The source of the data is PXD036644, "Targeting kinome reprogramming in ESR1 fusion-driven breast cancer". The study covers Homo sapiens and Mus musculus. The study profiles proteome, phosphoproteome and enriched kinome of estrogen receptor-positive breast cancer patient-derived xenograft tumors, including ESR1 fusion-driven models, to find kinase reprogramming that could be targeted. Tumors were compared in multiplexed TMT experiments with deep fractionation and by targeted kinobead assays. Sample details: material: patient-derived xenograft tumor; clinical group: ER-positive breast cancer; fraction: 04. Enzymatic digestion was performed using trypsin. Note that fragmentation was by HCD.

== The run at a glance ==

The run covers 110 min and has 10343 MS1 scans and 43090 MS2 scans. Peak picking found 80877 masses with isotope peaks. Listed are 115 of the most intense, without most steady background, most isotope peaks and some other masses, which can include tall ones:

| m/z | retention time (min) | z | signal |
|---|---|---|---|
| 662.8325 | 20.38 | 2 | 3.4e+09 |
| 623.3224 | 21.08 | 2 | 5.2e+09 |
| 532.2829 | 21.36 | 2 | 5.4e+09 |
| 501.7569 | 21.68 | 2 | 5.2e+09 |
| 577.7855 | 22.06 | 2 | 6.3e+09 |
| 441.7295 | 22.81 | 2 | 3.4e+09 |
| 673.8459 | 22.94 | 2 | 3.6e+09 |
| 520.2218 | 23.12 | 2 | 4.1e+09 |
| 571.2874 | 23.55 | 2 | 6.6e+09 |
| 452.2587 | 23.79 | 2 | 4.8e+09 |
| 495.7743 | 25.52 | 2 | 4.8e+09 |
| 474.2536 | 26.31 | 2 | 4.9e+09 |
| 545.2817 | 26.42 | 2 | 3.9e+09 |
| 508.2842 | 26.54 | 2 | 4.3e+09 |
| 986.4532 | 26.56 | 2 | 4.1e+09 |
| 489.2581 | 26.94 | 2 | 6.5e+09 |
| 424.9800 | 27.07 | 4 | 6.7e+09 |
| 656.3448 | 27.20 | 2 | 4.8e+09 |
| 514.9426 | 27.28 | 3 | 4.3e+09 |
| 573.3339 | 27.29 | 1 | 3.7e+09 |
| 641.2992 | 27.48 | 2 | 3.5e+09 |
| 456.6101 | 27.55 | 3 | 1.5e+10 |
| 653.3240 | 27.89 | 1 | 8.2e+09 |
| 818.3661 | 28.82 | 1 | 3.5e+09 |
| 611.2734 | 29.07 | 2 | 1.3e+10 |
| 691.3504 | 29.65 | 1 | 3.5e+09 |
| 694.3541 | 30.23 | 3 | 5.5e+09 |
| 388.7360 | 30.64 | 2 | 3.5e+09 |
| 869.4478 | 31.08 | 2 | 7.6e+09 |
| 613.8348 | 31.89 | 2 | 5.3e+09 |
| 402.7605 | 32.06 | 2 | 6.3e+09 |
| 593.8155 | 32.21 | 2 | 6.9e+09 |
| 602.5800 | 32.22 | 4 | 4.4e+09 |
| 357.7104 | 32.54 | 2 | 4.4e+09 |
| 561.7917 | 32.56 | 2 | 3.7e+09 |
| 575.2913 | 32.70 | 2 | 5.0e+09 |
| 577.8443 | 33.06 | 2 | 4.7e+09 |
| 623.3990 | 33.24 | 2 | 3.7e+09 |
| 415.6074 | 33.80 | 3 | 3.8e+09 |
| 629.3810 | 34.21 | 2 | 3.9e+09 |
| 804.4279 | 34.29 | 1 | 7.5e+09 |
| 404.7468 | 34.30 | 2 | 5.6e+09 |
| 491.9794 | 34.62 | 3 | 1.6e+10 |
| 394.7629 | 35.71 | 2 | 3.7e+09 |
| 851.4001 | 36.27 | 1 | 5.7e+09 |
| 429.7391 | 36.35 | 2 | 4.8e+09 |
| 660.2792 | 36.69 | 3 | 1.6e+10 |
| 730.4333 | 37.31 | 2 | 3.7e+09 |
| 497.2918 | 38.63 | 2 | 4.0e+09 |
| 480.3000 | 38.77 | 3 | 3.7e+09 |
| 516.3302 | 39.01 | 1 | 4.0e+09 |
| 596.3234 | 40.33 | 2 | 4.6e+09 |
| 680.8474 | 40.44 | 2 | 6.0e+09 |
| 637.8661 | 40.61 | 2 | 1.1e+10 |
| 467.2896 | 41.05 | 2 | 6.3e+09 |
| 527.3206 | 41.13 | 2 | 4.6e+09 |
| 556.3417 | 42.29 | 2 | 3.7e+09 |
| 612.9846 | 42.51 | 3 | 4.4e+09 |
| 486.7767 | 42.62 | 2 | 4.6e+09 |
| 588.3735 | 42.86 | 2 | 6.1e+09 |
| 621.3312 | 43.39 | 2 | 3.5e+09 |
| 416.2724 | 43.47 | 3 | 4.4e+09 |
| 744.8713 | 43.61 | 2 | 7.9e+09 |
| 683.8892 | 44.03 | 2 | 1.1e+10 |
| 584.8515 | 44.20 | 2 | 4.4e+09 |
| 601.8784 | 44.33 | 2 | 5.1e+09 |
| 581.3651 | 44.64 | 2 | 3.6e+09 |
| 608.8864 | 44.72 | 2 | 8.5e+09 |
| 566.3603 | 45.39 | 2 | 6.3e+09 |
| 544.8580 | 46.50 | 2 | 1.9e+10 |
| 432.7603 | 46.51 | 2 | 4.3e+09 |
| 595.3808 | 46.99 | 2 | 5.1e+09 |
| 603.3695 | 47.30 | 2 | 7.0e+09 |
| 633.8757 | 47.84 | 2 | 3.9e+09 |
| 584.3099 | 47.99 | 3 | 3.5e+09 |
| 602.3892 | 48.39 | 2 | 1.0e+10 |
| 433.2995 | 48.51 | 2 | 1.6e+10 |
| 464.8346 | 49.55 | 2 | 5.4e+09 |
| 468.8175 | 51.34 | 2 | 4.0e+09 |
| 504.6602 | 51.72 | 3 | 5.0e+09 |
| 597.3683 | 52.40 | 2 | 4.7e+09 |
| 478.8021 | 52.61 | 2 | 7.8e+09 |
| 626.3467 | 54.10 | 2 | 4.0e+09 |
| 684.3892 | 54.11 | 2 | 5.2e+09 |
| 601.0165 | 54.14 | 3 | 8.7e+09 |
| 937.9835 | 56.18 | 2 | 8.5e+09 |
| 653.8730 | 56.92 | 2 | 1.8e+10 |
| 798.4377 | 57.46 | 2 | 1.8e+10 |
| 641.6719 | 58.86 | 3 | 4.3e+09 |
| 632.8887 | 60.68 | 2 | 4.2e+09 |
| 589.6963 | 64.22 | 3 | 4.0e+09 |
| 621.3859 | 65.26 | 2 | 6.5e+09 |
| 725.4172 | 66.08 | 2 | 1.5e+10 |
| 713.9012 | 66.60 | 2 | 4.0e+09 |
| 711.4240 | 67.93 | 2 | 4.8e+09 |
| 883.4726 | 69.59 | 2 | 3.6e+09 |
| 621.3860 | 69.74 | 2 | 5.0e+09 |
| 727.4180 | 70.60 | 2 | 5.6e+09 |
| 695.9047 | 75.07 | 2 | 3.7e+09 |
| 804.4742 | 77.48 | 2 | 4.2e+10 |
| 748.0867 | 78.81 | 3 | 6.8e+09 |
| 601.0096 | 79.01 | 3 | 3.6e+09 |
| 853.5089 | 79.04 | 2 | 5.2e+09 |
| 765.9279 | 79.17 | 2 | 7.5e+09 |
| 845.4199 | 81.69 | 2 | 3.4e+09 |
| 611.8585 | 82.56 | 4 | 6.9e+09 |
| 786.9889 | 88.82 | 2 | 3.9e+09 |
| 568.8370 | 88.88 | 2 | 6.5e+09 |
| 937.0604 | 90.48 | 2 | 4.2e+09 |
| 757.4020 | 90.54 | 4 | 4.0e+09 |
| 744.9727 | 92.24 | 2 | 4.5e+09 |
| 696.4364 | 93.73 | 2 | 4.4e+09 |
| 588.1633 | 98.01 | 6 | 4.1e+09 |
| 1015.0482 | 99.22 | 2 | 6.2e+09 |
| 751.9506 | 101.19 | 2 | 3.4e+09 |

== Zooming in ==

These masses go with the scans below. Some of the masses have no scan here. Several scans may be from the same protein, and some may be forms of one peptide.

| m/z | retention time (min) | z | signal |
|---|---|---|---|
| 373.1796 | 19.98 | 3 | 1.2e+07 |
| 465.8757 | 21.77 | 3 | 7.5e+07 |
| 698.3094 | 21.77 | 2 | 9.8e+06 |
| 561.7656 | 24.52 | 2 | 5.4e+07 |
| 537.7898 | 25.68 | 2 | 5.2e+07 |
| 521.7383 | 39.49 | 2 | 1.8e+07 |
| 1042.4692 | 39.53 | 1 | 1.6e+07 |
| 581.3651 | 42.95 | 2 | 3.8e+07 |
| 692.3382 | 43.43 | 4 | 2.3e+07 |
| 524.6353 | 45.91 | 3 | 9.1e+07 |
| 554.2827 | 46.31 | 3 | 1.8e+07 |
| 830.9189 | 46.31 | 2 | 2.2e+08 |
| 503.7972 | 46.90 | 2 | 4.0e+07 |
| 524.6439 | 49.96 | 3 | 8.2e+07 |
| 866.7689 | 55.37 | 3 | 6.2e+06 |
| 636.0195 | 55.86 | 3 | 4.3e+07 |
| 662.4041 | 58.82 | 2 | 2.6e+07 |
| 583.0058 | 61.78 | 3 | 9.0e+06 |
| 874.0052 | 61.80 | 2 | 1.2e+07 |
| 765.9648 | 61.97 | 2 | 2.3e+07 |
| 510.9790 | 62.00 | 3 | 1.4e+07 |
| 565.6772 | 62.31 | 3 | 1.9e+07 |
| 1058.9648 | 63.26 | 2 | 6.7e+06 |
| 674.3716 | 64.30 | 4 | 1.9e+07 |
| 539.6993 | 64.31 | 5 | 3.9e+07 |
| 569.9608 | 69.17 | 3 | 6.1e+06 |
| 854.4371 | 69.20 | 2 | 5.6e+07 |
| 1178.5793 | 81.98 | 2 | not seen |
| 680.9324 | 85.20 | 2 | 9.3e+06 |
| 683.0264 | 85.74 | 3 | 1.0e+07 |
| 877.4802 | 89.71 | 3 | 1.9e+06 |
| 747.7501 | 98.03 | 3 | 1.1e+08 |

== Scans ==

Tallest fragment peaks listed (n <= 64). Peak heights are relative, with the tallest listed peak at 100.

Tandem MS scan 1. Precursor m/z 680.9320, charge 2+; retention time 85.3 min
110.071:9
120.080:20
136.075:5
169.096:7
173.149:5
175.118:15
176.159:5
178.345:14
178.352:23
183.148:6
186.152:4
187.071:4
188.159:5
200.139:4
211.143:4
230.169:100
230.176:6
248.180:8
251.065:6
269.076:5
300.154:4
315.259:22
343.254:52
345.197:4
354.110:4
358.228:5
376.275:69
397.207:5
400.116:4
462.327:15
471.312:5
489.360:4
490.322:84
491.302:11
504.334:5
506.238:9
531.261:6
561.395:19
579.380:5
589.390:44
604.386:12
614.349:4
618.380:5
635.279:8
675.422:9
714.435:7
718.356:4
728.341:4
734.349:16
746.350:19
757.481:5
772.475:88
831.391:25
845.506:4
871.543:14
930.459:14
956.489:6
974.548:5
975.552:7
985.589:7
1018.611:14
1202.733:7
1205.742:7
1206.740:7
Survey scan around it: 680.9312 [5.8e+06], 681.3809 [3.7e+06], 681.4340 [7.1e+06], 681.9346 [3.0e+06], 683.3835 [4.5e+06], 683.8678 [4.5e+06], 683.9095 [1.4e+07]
First choice: (tmt)-LFVPALDK(tmt) - near certain
Fragment annotation: y1 376.275, y2 491.302, y3 604.386, y4 675.422, y5 772.475, y6 871.543, y7 1018.611, b1 343.254, b2 490.322, b3 589.390, b5 757.481, b7 985.589, a1 315.259, a2 462.327, a3 561.395, internal PA 169.096, internal ALD 300.154, internal PALD 397.207, F immonium 120.080, whole tag 230.169

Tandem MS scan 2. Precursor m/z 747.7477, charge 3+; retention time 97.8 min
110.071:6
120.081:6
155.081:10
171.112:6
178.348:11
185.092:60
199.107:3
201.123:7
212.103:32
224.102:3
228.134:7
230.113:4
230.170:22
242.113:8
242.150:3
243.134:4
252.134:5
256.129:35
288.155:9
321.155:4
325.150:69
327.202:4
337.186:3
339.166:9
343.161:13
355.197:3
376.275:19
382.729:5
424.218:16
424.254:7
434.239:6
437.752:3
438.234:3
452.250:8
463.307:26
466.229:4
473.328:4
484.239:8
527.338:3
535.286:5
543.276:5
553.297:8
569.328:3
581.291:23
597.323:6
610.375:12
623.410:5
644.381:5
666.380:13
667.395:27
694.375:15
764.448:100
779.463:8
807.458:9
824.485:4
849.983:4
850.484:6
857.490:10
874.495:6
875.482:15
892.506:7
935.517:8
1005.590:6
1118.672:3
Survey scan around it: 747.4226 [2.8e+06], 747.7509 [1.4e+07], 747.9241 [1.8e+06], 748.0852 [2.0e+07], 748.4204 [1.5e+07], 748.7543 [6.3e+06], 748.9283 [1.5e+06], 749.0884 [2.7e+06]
First choice: (ac)-AAASVTPPGSLELLQPGFSK(tmt) - near certain
Fragment annotation: y1 376.275, y2 463.307, y3 610.375, y4 667.395, y5 764.448, y5²⁺ 382.729, y6 892.506, y7 1005.590, y8 1118.672, y14²⁺ 849.983, b2 185.092, b3 256.129, b4 343.161, b6 543.276, y6-H2O 874.495, y6-NH3 875.482, y6-H2O²⁺ 437.752, b4-H2O 325.150, b5-H2O 424.218, a3 228.134, internal PG 155.081, internal TP-CO 171.112, internal TP 199.107, internal VT 201.123, internal AAS-H2O 212.103, internal PGS-H2O 224.102, internal AAS 230.113, internal PGS 242.113, internal LQ 242.150, internal LE 243.134, internal PPG 252.134, internal SVT 288.155, internal PPGS 339.166, internal PGSL 355.197, internal PPGSL 452.250, internal PGSLE 484.239, internal PPGSLE 581.291, internal PGSLEL 597.323, F immonium 120.081, whole tag 230.170, y14²⁺+i 850.484

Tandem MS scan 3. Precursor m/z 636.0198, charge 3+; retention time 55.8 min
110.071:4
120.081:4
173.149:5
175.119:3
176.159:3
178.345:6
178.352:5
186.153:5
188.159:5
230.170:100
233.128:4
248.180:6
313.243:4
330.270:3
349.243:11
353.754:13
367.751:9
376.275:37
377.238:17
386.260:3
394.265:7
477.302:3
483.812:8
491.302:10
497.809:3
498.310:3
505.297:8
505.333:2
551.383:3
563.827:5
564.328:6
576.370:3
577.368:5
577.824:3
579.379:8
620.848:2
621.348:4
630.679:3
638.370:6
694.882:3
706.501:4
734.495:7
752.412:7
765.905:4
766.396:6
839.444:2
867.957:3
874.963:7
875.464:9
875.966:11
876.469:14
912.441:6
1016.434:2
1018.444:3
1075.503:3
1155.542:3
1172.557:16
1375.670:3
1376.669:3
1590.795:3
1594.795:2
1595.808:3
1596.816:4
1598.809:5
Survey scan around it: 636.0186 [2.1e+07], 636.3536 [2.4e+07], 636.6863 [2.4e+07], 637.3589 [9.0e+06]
First choice: (tmt)-FK(tmt)PYC(cam)NFDK(tmt) - near certain
Fragment annotation: y1 376.275, y2 491.302, y3 638.370, y4 752.412, y5 912.441, y6 1075.503, y7 1172.557, b1 377.238, b2 734.495, b2²⁺ 367.751, b4²⁺ 497.809, b5²⁺ 577.824, y3-NH3 621.348, y7-NH3 1155.542, a1 349.243, a2 706.501, F immonium 120.081, whole tag 230.170, b4²⁺+i 498.310

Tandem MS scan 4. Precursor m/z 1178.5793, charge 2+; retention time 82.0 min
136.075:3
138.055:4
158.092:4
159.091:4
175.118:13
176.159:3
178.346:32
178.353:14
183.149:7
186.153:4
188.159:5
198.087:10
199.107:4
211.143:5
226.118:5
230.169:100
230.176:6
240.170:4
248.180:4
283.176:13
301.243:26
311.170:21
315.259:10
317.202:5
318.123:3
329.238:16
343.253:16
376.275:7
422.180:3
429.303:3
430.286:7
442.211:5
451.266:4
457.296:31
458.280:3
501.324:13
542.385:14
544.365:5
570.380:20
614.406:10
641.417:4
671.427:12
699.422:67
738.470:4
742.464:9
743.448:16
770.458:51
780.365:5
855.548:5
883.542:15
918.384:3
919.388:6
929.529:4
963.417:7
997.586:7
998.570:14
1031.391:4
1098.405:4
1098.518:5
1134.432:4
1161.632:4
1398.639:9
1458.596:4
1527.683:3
First choice: (tmt)-VPTSNTEGGWSC(cam)SLAEYIR - very likely
Fragment annotation: y1 175.118, y3 451.266, y9 1098.518, y12 1398.639, y13 1527.683, b1 329.238, y1-NH3 158.092, a1 301.243, Y immonium 136.075, W immonium 159.091, whole tag 230.169

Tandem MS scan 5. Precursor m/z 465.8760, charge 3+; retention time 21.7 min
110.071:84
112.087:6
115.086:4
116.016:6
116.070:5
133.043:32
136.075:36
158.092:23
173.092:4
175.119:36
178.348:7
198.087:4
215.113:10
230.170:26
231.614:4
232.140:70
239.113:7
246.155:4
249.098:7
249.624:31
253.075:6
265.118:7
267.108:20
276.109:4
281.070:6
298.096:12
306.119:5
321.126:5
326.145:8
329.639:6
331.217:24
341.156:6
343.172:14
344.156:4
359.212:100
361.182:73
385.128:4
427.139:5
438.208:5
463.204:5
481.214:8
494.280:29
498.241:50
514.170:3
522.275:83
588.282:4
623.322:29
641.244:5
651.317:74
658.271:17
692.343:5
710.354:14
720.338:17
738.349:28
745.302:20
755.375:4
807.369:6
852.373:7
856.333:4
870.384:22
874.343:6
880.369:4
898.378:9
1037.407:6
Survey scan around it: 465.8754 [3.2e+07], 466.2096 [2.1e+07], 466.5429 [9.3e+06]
First choice: (tmt)-EYESC(cam)HEGR - near certain
Fragment annotation: y1 175.119, y2 232.140, y3 361.182, y4 498.241, y4²⁺ 249.624, y5 658.271, y5²⁺ 329.639, y6 745.302, y7 874.343, y8 1037.407, b1 359.212, b2 522.275, b3 651.317, b4 738.349, b5 898.378, y1-NH3 158.092, y2-NH3 215.113, y3-H2O 343.172, y3-NH3 344.156, y4-NH3 481.214, y5-NH3 641.244, y5-NH3²⁺ 321.126, y7-H2O 856.333, b4-H2O 720.338, b5-H2O 880.369, a1 331.217, a2 494.280, a3 623.322, a4 710.354, a5 870.384, internal HE-CO 239.113, internal HE-H2O 249.098, internal HE 267.108, internal C(cam)H 298.096, internal SC(cam)H 385.128, internal C(cam)HE 427.139, internal ESC(cam)H 514.170, H immonium 110.071, R-NH3 immonium 112.087, C(cam) immonium 133.043, Y immonium 136.075, whole tag 230.170

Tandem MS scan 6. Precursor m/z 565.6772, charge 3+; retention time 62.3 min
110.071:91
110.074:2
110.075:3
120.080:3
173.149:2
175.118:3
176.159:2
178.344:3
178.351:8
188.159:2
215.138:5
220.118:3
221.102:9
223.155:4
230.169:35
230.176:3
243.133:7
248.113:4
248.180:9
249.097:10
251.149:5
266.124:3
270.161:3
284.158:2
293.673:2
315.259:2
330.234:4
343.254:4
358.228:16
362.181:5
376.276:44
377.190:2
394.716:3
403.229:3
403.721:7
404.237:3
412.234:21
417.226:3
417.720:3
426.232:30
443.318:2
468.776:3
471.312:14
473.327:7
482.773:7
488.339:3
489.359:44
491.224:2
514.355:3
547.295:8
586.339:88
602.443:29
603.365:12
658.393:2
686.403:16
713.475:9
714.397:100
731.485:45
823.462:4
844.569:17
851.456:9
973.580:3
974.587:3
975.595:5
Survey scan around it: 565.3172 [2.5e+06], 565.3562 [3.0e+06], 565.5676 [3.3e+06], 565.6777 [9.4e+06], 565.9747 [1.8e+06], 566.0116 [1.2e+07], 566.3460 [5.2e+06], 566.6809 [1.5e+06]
First choice: (tmt)-QLDQHLEILK(tmt) - near certain
Fragment annotation: y1 376.276, y2 489.359, y3 602.443, y4 731.485, y5 844.569, b1 358.228, b2 471.312, b3 586.339, b4 714.397, b5 851.456, b5²⁺ 426.232, b6²⁺ 482.773, b7²⁺ 547.295, y4-H2O 713.475, b5-H2O²⁺ 417.226, b5-NH3²⁺ 417.720, a1 330.234, a2 443.318, a4 686.403, a5 823.462, internal LE-CO 215.138, internal HL-CO 223.155, internal LE 243.133, internal HL 251.149, internal QH 266.124, H immonium 110.071, whole tag 230.169

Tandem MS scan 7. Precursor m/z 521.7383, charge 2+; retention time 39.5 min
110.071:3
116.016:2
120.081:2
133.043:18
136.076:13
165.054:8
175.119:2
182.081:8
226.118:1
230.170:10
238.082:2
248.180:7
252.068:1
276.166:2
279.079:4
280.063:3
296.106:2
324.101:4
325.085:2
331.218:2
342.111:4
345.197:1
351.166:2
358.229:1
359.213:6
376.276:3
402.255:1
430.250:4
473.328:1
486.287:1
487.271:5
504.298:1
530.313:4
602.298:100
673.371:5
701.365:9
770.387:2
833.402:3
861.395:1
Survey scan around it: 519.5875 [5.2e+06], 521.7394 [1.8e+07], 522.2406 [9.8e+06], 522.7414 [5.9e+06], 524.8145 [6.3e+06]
First choice: (tmt)-EAGDVC(cam)Y - near certain
Fragment annotation: y1 182.081, y2 342.111, b1 359.213, b2 430.250, b3 487.271, b4 602.298, b5 701.365, b6 861.395, y2-H2O 324.101, a1 331.218, a2 402.255, a5 673.371, a6 833.402, C(cam) immonium 133.043, Y immonium 136.076, whole tag 230.170

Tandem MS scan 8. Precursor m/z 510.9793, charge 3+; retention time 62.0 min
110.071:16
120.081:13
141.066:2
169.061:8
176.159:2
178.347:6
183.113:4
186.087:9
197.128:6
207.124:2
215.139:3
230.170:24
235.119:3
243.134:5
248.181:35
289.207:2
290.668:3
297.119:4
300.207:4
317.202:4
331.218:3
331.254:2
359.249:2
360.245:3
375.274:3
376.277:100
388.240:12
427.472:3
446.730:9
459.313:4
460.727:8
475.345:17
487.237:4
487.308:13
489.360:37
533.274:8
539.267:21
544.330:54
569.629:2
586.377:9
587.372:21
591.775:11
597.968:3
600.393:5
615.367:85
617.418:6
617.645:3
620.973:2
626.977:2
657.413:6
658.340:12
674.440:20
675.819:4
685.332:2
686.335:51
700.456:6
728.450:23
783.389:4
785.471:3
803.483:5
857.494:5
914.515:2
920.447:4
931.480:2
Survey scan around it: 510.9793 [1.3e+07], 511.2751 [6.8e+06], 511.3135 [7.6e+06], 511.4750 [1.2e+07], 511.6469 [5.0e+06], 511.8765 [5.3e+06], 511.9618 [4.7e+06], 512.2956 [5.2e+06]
First choice: (tmt)-SAVGALEGQLK(tmt) - near certain
Fragment annotation: y1 376.277, y2 489.360, y3 617.418, y4 674.440, y5 803.483, b1 317.202, b2 388.240, b3 487.308, b4 544.330, b5 615.367, b6 728.450, b7 857.494, b8 914.515, y1-NH3 359.249, y3-NH3 600.393, y4-NH3 657.413, y5-H2O 785.471, a1 289.207, a2 360.245, a3 459.313, a5 587.372, a6 700.456, internal GQ 186.087, internal LE-CO 215.139, internal LE 243.134, whole tag 230.170

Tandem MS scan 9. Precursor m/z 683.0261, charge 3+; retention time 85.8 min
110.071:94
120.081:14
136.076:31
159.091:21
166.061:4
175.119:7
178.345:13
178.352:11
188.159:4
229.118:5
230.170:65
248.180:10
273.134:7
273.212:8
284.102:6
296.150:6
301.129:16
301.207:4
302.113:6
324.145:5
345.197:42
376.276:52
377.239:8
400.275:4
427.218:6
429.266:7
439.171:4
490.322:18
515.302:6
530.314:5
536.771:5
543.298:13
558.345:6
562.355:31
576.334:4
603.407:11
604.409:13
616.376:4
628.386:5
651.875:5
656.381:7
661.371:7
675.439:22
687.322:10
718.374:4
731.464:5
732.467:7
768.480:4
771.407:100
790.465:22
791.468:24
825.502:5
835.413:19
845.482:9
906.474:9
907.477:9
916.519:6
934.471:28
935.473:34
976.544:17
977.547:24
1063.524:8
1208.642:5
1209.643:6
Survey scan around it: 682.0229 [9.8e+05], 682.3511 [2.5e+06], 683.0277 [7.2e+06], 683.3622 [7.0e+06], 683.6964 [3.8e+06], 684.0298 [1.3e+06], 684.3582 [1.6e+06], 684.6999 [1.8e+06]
First choice: (tmt)-DPTLDYHWDLWK(tmt) - near certain
Fragment annotation: y1 376.276, y2 562.355, y3 675.439, y4 790.465, y5 976.544, b1 345.197, b3 543.298, b4 656.381, b5 771.407, b6 934.471, a3 515.302, a4 628.386, a6 906.474, internal LD 229.118, internal YH-CO 273.134, internal HW-CO 296.150, internal YH 301.129, internal WD 302.113, internal HW 324.145, internal PTLD 427.218, internal HWD 439.171, H immonium 110.071, Y immonium 136.076, W immonium 159.091, whole tag 230.170, a6+i 907.477

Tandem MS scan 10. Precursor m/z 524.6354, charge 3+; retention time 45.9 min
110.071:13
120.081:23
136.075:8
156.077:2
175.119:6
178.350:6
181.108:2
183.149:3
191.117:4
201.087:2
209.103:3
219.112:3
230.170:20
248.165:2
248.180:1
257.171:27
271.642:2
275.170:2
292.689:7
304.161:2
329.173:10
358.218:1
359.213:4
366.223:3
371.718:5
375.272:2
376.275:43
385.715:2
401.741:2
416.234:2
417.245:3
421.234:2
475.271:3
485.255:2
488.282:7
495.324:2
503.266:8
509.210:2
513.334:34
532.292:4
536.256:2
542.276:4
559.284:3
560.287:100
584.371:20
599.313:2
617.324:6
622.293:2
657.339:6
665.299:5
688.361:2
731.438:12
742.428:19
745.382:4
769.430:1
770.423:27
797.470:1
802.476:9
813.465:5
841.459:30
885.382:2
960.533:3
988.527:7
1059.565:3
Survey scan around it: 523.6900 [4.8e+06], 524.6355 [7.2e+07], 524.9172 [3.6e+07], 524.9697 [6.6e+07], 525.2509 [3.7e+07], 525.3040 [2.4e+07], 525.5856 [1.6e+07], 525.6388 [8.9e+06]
First choice: (tmt)-EGSGPIAFAHK(tmt) - near certain
Fragment annotation: y1 376.275, y2 513.334, y2²⁺ 257.171, y3 584.371, y3²⁺ 292.689, y4 731.438, y4²⁺ 366.223, y5 802.476, y5²⁺ 401.741, b1 359.213, b2 416.234, b3 503.266, b4 560.287, b5 657.339, b6 770.423, b7 841.459, b8 988.527, b9 1059.565, y2-H2O 495.324, b3-H2O 485.255, b4-H2O 542.276, a3 475.271, a4 532.292, a6 742.428, a7 813.465, a8 960.533, internal AH-CO 181.108, internal AF-CO 191.117, internal AH 209.103, internal AF 219.112, H immonium 110.071, F immonium 120.081, whole tag 230.170

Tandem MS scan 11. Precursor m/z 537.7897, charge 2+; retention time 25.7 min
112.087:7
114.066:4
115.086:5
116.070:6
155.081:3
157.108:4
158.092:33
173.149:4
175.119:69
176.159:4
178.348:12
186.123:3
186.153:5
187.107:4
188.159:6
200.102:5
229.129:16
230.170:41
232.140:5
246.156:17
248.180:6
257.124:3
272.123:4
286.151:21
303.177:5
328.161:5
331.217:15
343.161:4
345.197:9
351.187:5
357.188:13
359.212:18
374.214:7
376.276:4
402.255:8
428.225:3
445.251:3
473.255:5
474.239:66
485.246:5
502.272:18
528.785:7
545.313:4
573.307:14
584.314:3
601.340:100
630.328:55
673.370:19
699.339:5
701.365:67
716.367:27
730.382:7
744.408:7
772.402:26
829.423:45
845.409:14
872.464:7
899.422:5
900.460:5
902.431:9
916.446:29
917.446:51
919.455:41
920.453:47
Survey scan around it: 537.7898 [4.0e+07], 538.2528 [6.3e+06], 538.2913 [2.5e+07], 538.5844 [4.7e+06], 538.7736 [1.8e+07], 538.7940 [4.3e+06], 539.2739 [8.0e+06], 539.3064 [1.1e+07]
First choice: (tmt)-EDVGAAGAR - near certain
Fragment annotation: y1 175.119, y2 246.156, y3 303.177, y4 374.214, y5 445.251, y6 502.272, y7 601.340, y8 716.367, b1 359.212, b2 474.239, b3 573.307, b4 630.328, b5 701.365, b6 772.402, b7 829.423, b8 900.460, y1-H2O 157.108, y1-NH3 158.092, y2-NH3 229.129, y3-NH3 286.151, y4-NH3 357.188, y5-NH3 428.225, y6-NH3 485.246, y7-NH3 584.314, y8-NH3 699.339, a1 331.217, a3 545.313, a5 673.370, a6 744.408, a8 872.464, prec-H2O²⁺ 528.785, internal GAA 200.102, internal GAAG 257.124, internal DVG 272.123, internal DVGA 343.161, R-NH3 immonium 112.087, whole tag 230.170

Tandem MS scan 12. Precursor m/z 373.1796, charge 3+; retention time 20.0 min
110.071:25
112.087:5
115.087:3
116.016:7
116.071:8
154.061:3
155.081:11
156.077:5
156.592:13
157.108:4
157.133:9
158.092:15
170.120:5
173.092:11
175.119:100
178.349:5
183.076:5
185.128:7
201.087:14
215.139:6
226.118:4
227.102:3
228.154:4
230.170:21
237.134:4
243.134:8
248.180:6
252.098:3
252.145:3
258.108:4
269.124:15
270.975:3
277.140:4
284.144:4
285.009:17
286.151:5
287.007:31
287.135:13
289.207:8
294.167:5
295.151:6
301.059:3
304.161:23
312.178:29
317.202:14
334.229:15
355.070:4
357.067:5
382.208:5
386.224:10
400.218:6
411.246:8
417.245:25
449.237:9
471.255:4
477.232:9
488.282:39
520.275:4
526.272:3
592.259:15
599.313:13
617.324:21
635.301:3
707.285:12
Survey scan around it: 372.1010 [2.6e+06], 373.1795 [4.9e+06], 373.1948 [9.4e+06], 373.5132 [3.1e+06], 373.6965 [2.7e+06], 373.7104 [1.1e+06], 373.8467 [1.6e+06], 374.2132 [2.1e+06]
First choice: (tmt)-SC(cam)DDVHR - near certain
Fragment annotation: y1 175.119, y2 312.178, y2²⁺ 156.592, y3 411.246, y4 526.272, b1 317.202, b2 477.232, b3 592.259, b4 707.285, y1-H2O 157.108, y1-NH3 158.092, y2-H2O 294.167, y2-NH3 295.151, a1 289.207, a2 449.237, H immonium 110.071, R-NH3 immonium 112.087, whole tag 230.170

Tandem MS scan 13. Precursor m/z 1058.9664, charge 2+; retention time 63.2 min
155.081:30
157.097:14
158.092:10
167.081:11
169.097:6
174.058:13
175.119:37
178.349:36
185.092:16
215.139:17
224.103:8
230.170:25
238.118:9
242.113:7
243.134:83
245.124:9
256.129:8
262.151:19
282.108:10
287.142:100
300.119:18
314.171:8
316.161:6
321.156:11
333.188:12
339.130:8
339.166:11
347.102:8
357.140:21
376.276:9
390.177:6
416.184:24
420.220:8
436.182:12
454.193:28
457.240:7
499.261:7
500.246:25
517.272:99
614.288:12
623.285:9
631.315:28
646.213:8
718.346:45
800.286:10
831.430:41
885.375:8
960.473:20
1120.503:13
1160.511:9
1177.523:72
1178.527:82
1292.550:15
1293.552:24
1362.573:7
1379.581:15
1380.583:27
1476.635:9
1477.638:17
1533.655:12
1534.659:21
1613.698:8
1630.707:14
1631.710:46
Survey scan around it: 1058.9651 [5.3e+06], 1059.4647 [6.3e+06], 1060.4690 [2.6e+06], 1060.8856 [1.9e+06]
First choice: (ac)-MLEAPGPSDGC(cam)ELSNPSASR - near certain
Fragment annotation: y1 175.119, y2 262.151, y3 333.188, y4 420.220, y5 517.272, y6 631.315, y7 718.346, y8 831.430, y9 960.473, y10 1120.503, y11 1177.523, y12 1292.550, y13 1379.581, y14 1476.635, y15 1533.655, y16 1630.707, b1 174.058, b2 287.142, b3 416.184, y1-NH3 158.092, y2-NH3 245.124, y3-NH3 316.161, y5-H2O 499.261, y5-NH3 500.246, y6-NH3 614.288, b6-H2O 623.285, internal PG 155.081, internal PS-CO 157.097, internal PS-H2O 167.081, internal AP 169.097, internal PS 185.092, internal LE-CO 215.139, internal GPS-H2O 224.103, internal PSA-H2O 238.118, internal GPS 242.113, internal LE 243.134, internal PSA 256.129, internal PSD-H2O 282.108, internal PSD 300.119, internal LEA 314.171, internal PGPS 339.166, internal GC(cam)E 347.102, internal GPSD 357.140, internal PGPSD 454.193, internal PSDGC(cam)E 646.213, y11+i 1178.527, y15+i 1534.659

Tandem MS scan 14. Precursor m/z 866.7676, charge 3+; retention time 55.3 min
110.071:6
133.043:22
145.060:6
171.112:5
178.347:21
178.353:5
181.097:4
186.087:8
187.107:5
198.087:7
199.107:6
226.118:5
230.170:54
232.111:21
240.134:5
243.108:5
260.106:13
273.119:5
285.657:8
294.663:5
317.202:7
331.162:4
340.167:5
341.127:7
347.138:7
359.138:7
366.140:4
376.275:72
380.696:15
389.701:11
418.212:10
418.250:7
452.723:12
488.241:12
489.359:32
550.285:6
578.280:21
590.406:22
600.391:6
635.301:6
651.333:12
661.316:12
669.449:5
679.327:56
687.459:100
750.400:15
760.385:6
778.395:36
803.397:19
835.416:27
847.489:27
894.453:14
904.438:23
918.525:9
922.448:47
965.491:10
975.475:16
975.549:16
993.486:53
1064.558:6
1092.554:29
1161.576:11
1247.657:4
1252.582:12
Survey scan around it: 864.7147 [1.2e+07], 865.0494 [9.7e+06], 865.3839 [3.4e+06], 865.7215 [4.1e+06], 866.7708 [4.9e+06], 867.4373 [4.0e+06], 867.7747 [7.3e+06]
First choice: (tmt)-STC(cam)TVGSAVC(cam)VSGQGAC(cam)PTIK(tmt) - very likely
Fragment annotation: y1 376.275, y2 489.359, y3 590.406, y4 687.459, y5 847.489, y6 918.525, y7 975.549, y10 1247.657, b1 317.202, b2 418.250, b3 578.280, b4 679.327, b5 778.395, b6 835.416, b7 922.448, b8 993.486, b9 1092.554, b10 1252.582, y4-H2O 669.449, b4-H2O 661.316, b5-H2O 760.385, b7-H2O 904.438, b8-H2O 975.475, a3 550.285, a4 651.333, a5 750.400, a7 894.453, a8 965.491, a9 1064.558, internal GS 145.060, internal AV 171.112, internal PT-H2O 181.097, internal GQ 186.087, internal VS 187.107, internal PT 199.107, internal VC(cam)-CO 232.111, internal GQG 243.108, internal VC(cam) 260.106, internal SGQ 273.119, internal C(cam)PT-H2O 341.127, internal C(cam)VS 347.138, internal C(cam)PT 359.138, C(cam) immonium 133.043, whole tag 230.170

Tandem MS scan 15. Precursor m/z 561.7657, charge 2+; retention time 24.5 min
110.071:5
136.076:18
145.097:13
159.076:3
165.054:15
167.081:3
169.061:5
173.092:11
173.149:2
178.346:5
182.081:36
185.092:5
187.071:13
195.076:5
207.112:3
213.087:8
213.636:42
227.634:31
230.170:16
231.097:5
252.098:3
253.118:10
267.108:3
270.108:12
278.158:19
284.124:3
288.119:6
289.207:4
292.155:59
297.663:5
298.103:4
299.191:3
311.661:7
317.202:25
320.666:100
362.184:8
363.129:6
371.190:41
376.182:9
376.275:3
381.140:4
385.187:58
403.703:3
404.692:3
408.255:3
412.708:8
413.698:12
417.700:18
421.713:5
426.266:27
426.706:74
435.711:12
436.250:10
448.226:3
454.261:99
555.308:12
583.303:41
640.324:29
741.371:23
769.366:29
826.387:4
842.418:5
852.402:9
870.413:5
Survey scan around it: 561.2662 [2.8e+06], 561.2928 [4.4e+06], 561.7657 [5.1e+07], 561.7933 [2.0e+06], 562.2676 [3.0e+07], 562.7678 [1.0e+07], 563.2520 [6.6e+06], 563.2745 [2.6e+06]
First choice: (tmt)-SHEGETAY - near certain
Fragment annotation: y1 182.081, y2 253.118, b1 317.202, b2 454.261, b3 583.303, b4 640.324, b4²⁺ 320.666, b5 769.366, b5²⁺ 385.187, b6 870.413, b6²⁺ 435.711, b2-H2O 436.250, b4-H2O²⁺ 311.661, b5-H2O²⁺ 376.182, b6-H2O 852.402, b6-H2O²⁺ 426.706, a1 289.207, a2 426.266, a3 555.308, a5 741.371, a6 842.418, internal TA-CO 145.097, internal EG-CO 159.076, internal EG-H2O 169.061, internal TA 173.092, internal EG 187.071, internal ET-H2O 213.087, internal ET 231.097, internal HE 267.108, internal GET-H2O 270.108, internal GET 288.119, H immonium 110.071, Y immonium 136.076, whole tag 230.170

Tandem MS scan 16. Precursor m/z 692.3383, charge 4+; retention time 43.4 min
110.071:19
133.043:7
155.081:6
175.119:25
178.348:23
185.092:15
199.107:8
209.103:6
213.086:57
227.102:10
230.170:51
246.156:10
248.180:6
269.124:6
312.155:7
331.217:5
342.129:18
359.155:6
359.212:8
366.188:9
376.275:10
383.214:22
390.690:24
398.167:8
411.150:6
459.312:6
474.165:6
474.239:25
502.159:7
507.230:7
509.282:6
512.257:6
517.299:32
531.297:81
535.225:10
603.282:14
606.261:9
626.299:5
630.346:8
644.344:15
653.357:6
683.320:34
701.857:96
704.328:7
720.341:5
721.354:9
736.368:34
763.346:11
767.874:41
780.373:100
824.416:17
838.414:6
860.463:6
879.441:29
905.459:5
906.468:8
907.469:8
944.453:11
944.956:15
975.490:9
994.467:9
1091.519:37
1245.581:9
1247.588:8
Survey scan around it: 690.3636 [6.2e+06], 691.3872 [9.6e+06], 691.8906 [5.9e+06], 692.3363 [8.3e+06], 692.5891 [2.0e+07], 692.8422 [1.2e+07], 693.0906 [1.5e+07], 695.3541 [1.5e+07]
First choice: (tmt)-EDETK(tmt)PEDC(cam)IPDVPGNEHAR - near certain
Fragment annotation: y1 175.119, y2 246.156, y3 383.214, y4 512.257, y5 626.299, y6 683.320, y7 780.373, y7²⁺ 390.690, y8 879.441, y9 994.467, y10 1091.519, b1 359.212, b2 474.239, b3 603.282, b4 704.328, b5²⁺ 531.297, b7²⁺ 644.344, b8²⁺ 701.857, b10²⁺ 838.414, b12²⁺ 944.453, y3-NH3 366.188, y7-NH3 763.346, a1 331.217, internal PG 155.081, internal PD-CO 185.092, internal PE-CO 199.107, internal HA 209.103, internal PD 213.086, internal PE 227.102, internal PGN 269.124, internal PDV 312.155, internal PED 342.129, internal PGNE 398.167, internal TK(tmt) 459.312, internal PEDC(cam) 502.159, internal PGNEH 535.225, internal PGNEHA 606.261, H immonium 110.071, C(cam) immonium 133.043, whole tag 230.170, b12²⁺+i 944.956

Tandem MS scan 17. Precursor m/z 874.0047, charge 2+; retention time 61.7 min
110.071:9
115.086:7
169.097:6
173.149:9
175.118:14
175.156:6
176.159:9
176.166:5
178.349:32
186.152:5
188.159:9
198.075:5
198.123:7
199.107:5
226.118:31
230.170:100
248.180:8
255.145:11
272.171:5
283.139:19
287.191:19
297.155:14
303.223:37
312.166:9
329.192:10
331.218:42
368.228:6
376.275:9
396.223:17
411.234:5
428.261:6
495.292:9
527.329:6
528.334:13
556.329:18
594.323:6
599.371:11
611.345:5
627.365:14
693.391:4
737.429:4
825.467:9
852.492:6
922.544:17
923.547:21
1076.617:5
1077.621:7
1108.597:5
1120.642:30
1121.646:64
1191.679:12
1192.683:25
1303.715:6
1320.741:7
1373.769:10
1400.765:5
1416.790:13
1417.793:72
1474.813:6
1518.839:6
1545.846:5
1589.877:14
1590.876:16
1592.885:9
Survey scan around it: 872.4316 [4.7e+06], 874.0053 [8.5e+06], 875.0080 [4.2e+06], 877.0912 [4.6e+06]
First choice: (tmt)-TPQAPTPANLVVGPR - near certain
Fragment annotation: y1 175.118, y2 272.171, y3 329.192, y4 428.261, y5 527.329, y9 922.544, y11 1120.642, y12 1191.679, y14 1416.790, b1 331.218, b3 556.329, b4 627.365, b6 825.467, y2-NH3 255.145, y3-NH3 312.166, y4-NH3 411.234, y7-NH3 737.429, a1 303.223, a3 528.334, a4 599.371, internal PAN 283.139, internal PQA 297.155, internal PANL 396.223, internal PANLV 495.292, internal PTPANL 594.323, whole tag 230.170

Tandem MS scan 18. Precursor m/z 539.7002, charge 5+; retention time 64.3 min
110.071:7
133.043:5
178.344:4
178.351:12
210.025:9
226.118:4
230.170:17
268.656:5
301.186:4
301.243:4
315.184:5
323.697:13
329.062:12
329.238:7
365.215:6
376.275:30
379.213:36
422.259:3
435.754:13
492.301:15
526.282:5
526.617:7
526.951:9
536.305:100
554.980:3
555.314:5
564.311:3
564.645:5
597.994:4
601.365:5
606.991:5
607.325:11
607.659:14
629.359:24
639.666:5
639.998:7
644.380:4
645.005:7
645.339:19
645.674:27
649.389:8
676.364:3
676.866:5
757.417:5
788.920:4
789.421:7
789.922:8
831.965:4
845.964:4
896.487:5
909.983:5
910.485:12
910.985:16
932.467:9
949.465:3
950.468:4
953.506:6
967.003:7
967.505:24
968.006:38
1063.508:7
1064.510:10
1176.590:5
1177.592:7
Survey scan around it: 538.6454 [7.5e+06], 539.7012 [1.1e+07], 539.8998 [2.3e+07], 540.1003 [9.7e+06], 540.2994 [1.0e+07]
First choice: (tmt)-VYHQLMGHRPQLENLLC(cam)K(tmt) - near certain
Fragment annotation: y1 376.275, y2 536.305, y2²⁺ 268.656, y3 649.389, y17³⁺ 789.421, b1 329.238, b2 492.301, b3 629.359, b3²⁺ 315.184, b4 757.417, b4²⁺ 379.213, b5²⁺ 435.754, b9²⁺ 676.364, b11²⁺ 788.920, b11³⁺ 526.282, b13²⁺ 909.983, b13³⁺ 606.991, b14²⁺ 967.003, b14³⁺ 645.005, a1 301.243, a3 601.365, internal PQ 226.118, H immonium 110.071, C(cam) immonium 133.043, whole tag 230.170, b11³⁺+i 526.617, b11³⁺+2i 526.951, b9²⁺+i 676.866

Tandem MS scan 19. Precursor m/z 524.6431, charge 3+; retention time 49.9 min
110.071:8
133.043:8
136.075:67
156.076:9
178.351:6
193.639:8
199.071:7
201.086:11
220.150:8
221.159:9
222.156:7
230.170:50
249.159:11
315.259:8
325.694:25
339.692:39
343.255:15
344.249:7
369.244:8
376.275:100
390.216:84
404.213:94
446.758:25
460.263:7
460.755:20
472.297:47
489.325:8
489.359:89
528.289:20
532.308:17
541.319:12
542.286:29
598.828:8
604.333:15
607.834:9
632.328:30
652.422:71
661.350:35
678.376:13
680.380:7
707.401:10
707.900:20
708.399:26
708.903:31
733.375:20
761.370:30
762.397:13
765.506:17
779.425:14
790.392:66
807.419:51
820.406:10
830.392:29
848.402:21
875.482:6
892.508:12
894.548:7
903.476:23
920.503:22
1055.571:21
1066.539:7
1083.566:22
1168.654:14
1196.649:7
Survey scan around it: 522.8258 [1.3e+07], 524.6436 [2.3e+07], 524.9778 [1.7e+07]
First choice: (tmt)-RYEEIYLK(tmt) - near certain
Fragment annotation: y1 376.275, y2 489.359, y3 652.422, y4 765.506, y5 894.548, b1²⁺ 193.639, b3 678.376, b3²⁺ 339.692, b4 807.419, b4²⁺ 404.213, b5 920.503, b5²⁺ 460.755, b6 1083.566, b6²⁺ 542.286, b7 1196.649, b7²⁺ 598.828, y7-H2O 1168.654, b2-NH3 532.308, b3-NH3 661.350, b4-NH3 790.392, b5-NH3 903.476, b6-NH3 1066.539, a4 779.425, a5 892.508, a6 1055.571, Y immonium 136.075, whole tag 230.170

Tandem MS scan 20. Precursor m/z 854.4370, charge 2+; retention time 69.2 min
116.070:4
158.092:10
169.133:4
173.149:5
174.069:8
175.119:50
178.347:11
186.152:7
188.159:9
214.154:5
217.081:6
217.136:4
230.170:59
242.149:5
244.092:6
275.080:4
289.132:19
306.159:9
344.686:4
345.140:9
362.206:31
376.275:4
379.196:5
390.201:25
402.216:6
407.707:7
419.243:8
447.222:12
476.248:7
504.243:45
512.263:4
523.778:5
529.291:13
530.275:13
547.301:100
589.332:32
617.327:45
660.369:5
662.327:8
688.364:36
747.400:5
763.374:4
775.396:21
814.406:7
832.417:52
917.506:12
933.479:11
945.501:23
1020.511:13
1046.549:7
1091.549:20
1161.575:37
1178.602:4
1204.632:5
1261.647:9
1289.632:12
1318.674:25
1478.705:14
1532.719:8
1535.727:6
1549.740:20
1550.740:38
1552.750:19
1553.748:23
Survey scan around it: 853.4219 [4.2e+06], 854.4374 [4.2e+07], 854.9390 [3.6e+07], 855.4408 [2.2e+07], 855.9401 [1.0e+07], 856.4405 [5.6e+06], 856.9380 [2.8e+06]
First choice: (tmt)-C(cam)GGIASGLTDQLMR - near certain
Fragment annotation: y1 175.119, y2 306.159, y3 419.243, y4 547.301, y5 662.327, y6 763.374, y8 933.479, y9 1020.511, y10 1091.549, y11 1204.632, y12 1261.647, y13 1318.674, b1 390.201, b2 447.222, b3 504.243, b4 617.327, b5 688.364, b6 775.396, b7 832.417, b8 945.501, b9 1046.549, b10 1161.575, b11 1289.632, y1-NH3 158.092, y2-NH3 289.132, y3-NH3 402.216, y4-H2O 529.291, y4-NH3 530.275, b7-H2O 814.406, a1 362.206, a3 476.248, a4 589.332, a5 660.369, a6 747.400, a8 917.506, internal QL-CO 214.154, internal TD 217.081, internal QL 242.149, internal DQ 244.092, internal TDQ 345.140, whole tag 230.170

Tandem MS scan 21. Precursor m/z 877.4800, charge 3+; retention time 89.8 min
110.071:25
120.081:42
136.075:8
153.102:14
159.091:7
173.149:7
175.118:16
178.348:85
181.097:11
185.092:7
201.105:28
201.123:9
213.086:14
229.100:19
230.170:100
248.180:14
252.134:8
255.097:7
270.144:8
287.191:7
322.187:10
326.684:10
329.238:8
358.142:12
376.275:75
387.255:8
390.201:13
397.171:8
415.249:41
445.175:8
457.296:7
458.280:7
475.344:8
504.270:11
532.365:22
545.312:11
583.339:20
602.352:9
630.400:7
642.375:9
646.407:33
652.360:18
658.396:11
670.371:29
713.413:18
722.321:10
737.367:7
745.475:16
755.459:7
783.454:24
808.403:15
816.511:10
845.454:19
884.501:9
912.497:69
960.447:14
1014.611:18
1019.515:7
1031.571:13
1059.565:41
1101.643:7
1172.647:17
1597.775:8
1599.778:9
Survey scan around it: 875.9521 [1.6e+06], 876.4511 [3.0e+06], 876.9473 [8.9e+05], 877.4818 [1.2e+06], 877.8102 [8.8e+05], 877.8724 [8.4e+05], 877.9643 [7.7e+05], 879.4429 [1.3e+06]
First choice: (tmt)-GQPASLEFLPMESPTAVNGVK(tmt) - near certain
Fragment annotation: y1 376.275, y2 475.344, y3 532.365, y4 646.407, y5 745.475, y6 816.511, y8 1014.611, y9 1101.643, b1 287.191, b2 415.249, b4 583.339, b5 670.371, b6 783.454, b7 912.497, b8 1059.565, b9 1172.647, b5-H2O 652.360, b13-NH3 1599.778, a2 387.255, a5 642.375, a6 755.459, a7 884.501, a8 1031.571, internal SP 185.092, internal PM-CO 201.105, internal SL 201.123, internal PM 229.100, internal PTA-H2O 252.134, internal PTA 270.144, internal PME 358.142, internal LEF 390.201, internal PMES 445.175, F immonium 120.081, whole tag 230.170

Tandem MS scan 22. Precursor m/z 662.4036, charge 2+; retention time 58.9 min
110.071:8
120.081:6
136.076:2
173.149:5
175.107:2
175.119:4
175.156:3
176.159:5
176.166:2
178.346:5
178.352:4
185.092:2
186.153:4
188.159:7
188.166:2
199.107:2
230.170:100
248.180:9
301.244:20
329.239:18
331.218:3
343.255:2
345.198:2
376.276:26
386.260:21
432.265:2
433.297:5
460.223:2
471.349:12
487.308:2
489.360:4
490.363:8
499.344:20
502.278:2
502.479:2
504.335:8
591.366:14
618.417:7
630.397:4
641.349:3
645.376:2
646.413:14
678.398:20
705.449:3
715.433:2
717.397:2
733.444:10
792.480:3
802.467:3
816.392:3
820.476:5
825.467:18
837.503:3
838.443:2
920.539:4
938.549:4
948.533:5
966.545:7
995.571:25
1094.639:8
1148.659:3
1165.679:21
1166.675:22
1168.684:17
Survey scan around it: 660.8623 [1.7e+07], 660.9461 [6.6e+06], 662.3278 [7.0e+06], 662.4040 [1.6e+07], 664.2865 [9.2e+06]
First choice: (tmt)-VGLFSSQK(tmt) - near certain
Fragment annotation: y1 376.276, y2 504.335, y3 591.366, y4 678.398, y5 825.467, y6 938.549, y7 995.571, b1 329.239, b2 386.260, b3 499.344, b4 646.413, b5 733.444, b6 820.476, b7 948.533, y2-NH3 487.308, y6-H2O 920.539, b5-H2O 715.433, b6-H2O 802.467, a1 301.244, a3 471.349, a4 618.417, a5 705.449, a6 792.480, F immonium 120.081, whole tag 230.170

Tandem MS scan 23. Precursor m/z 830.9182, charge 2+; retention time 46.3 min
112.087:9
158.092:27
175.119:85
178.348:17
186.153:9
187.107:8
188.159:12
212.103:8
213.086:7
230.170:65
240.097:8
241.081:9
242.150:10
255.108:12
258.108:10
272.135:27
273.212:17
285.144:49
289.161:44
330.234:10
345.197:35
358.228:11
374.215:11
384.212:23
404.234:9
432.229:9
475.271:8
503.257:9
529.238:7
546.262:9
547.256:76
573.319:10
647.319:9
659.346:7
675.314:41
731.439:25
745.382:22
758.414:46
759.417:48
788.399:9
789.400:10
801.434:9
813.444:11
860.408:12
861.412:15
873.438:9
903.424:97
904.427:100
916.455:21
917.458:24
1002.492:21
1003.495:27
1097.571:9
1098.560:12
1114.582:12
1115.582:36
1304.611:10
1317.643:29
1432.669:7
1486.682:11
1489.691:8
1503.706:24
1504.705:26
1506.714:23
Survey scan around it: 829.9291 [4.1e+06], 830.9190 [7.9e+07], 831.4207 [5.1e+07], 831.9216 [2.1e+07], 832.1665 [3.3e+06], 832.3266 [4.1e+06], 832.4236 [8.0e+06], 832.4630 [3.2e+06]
First choice: (tmt)-DSDQLDVIQENR - near certain
Fragment annotation: y1 175.119, y2 289.161, y4 546.262, y5 659.346, y6 758.414, y7 873.438, y9 1114.582, b1 345.197, b2 432.229, b3 547.256, b4 675.314, b5 788.399, b6 903.424, b7 1002.492, b8 1115.582, y1-NH3 158.092, y2-NH3 272.135, b8-H2O 1097.571, a2 404.234, a4 647.319, internal QE-H2O 240.097, internal QL 242.150, internal QE 258.108, R-NH3 immonium 112.087, whole tag 230.170, b6+i 904.427

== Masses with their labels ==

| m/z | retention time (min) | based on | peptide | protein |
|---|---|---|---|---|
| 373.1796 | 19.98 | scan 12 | (tmt)-SC(cam)DDVHR | ATP13A2 |
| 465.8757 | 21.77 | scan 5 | (tmt)-EYESC(cam)HEGR | TRAF2 |
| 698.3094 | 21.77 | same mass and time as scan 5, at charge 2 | (tmt)-EYESC(cam)HEGR | TRAF2 |
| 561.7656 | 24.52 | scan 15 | (tmt)-SHEGETAY | SRSF1 |
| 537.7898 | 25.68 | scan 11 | (tmt)-EDVGAAGAR | RP9 |
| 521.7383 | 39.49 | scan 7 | (tmt)-EAGDVC(cam)Y | SRSF1 (or a close relative) |
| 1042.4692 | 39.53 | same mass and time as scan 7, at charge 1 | (tmt)-EAGDVC(cam)Y | SRSF1 (or a close relative) |
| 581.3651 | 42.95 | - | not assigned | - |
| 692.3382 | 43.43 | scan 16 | (tmt)-EDETK(tmt)PEDC(cam)IPDVPGNEHAR | RP9 |
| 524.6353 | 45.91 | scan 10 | (tmt)-EGSGPIAFAHK(tmt) | DUSP12 |
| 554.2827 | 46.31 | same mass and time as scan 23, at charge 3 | (tmt)-DSDQLDVIQENR | UBR4 |
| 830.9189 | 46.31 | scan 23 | (tmt)-DSDQLDVIQENR | UBR4 |
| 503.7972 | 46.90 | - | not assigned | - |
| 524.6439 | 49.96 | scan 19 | (tmt)-RYEEIYLK(tmt) | RB1 |
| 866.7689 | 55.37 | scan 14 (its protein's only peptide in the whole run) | (tmt)-STC(cam)TVGSAVC(cam)VSGQGAC(cam)PTIK(tmt) | FBXO11 (rests on one peptide) |
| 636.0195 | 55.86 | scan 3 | (tmt)-FK(tmt)PYC(cam)NFDK(tmt) | UBR4 |
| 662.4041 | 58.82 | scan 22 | (tmt)-VGLFSSQK(tmt) | Srrm2 |
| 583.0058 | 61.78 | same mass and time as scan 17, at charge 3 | (tmt)-TPQAPTPANLVVGPR | Srrm2 |
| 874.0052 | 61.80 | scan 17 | (tmt)-TPQAPTPANLVVGPR | Srrm2 |
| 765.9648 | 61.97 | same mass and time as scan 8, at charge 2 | (tmt)-SAVGALEGQLK(tmt) | Ctss |
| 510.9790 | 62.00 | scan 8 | (tmt)-SAVGALEGQLK(tmt) | Ctss |
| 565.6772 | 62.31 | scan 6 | (tmt)-QLDQHLEILK(tmt) | Lamb2 |
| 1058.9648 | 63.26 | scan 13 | (ac)-MLEAPGPSDGC(cam)ELSNPSASR | DUSP12 |
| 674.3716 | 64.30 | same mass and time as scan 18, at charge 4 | (tmt)-VYHQLMGHRPQLENLLC(cam)K(tmt) | UBR4 |
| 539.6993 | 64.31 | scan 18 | (tmt)-VYHQLMGHRPQLENLLC(cam)K(tmt) | UBR4 |
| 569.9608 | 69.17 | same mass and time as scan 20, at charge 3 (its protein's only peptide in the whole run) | (tmt)-C(cam)GGIASGLTDQLMR | TIAL1 (rests on one peptide) |
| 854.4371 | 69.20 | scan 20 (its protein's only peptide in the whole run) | (tmt)-C(cam)GGIASGLTDQLMR | TIAL1 (rests on one peptide) |
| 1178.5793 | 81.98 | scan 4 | (tmt)-VPTSNTEGGWSC(cam)SLAEYIR | UBR4 |
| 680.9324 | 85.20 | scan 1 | (tmt)-LFVPALDK(tmt) | DUSP12 |
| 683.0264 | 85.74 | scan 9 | (tmt)-DPTLDYHWDLWK(tmt) | Ctss |
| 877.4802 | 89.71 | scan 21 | (tmt)-GQPASLEFLPMESPTAVNGVK(tmt) | ATP13A2 |
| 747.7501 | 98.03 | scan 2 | (ac)-AAASVTPPGSLELLQPGFSK(tmt) | TRAF2 |

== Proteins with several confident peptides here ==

- Scans 1, 10 and 13: 3 peptides of Dual specificity protein phosphatase 12 (DUSP12, Q9UNI6, Homo sapiens). These scans cover residues 1-20, 78-85 and 239-249 of its 340 residues.
- Scans 2 and 5: 2 peptides of TNF receptor-associated factor 2 (TRAF2, Q12933, Homo sapiens). These scans cover residues 2-21 and 120-128 of its 501 residues.
- Scans 3, 4, 18 and 23: 4 peptides of E3 ubiquitin-protein ligase UBR4 (UBR4, Q5T4S7, Homo sapiens). These scans cover residues 1478-1489, 3749-3766, 4638-4646 and 5110-5128 of its 5183 residues.
- Scans 7 and 15: 2 peptides of Serine/arginine-rich splicing factor 1 (SRSF1, Q07955, Homo sapiens). These scans cover residues 143-149 and 182-189 of its 248 residues. 1 of the peptides could also come from a close relative.
- Scans 8 and 9: 2 peptides of Cathepsin S (Ctss, O70370, Mus musculus). These scans cover residues 29-40 and 151-161 of its 340 residues.
- Scans 11 and 16: 2 peptides of Retinitis pigmentosa 9 protein (RP9, Q8TA86, Homo sapiens). These scans cover residues 8-16 and 62-81 of its 221 residues.
- Scans 12 and 21: 2 peptides of Polyamine-transporting ATPase 13A2 (ATP13A2, Q9NQ11, Homo sapiens). These scans cover residues 193-199 and 784-804 of its 1180 residues.
- Scans 17 and 22: 2 peptides of Serine/arginine repetitive matrix protein 2 (Srrm2, Q8BTI8, Mus musculus). These scans cover residues 1350-1357 and 2281-2295 of its 2703 residues.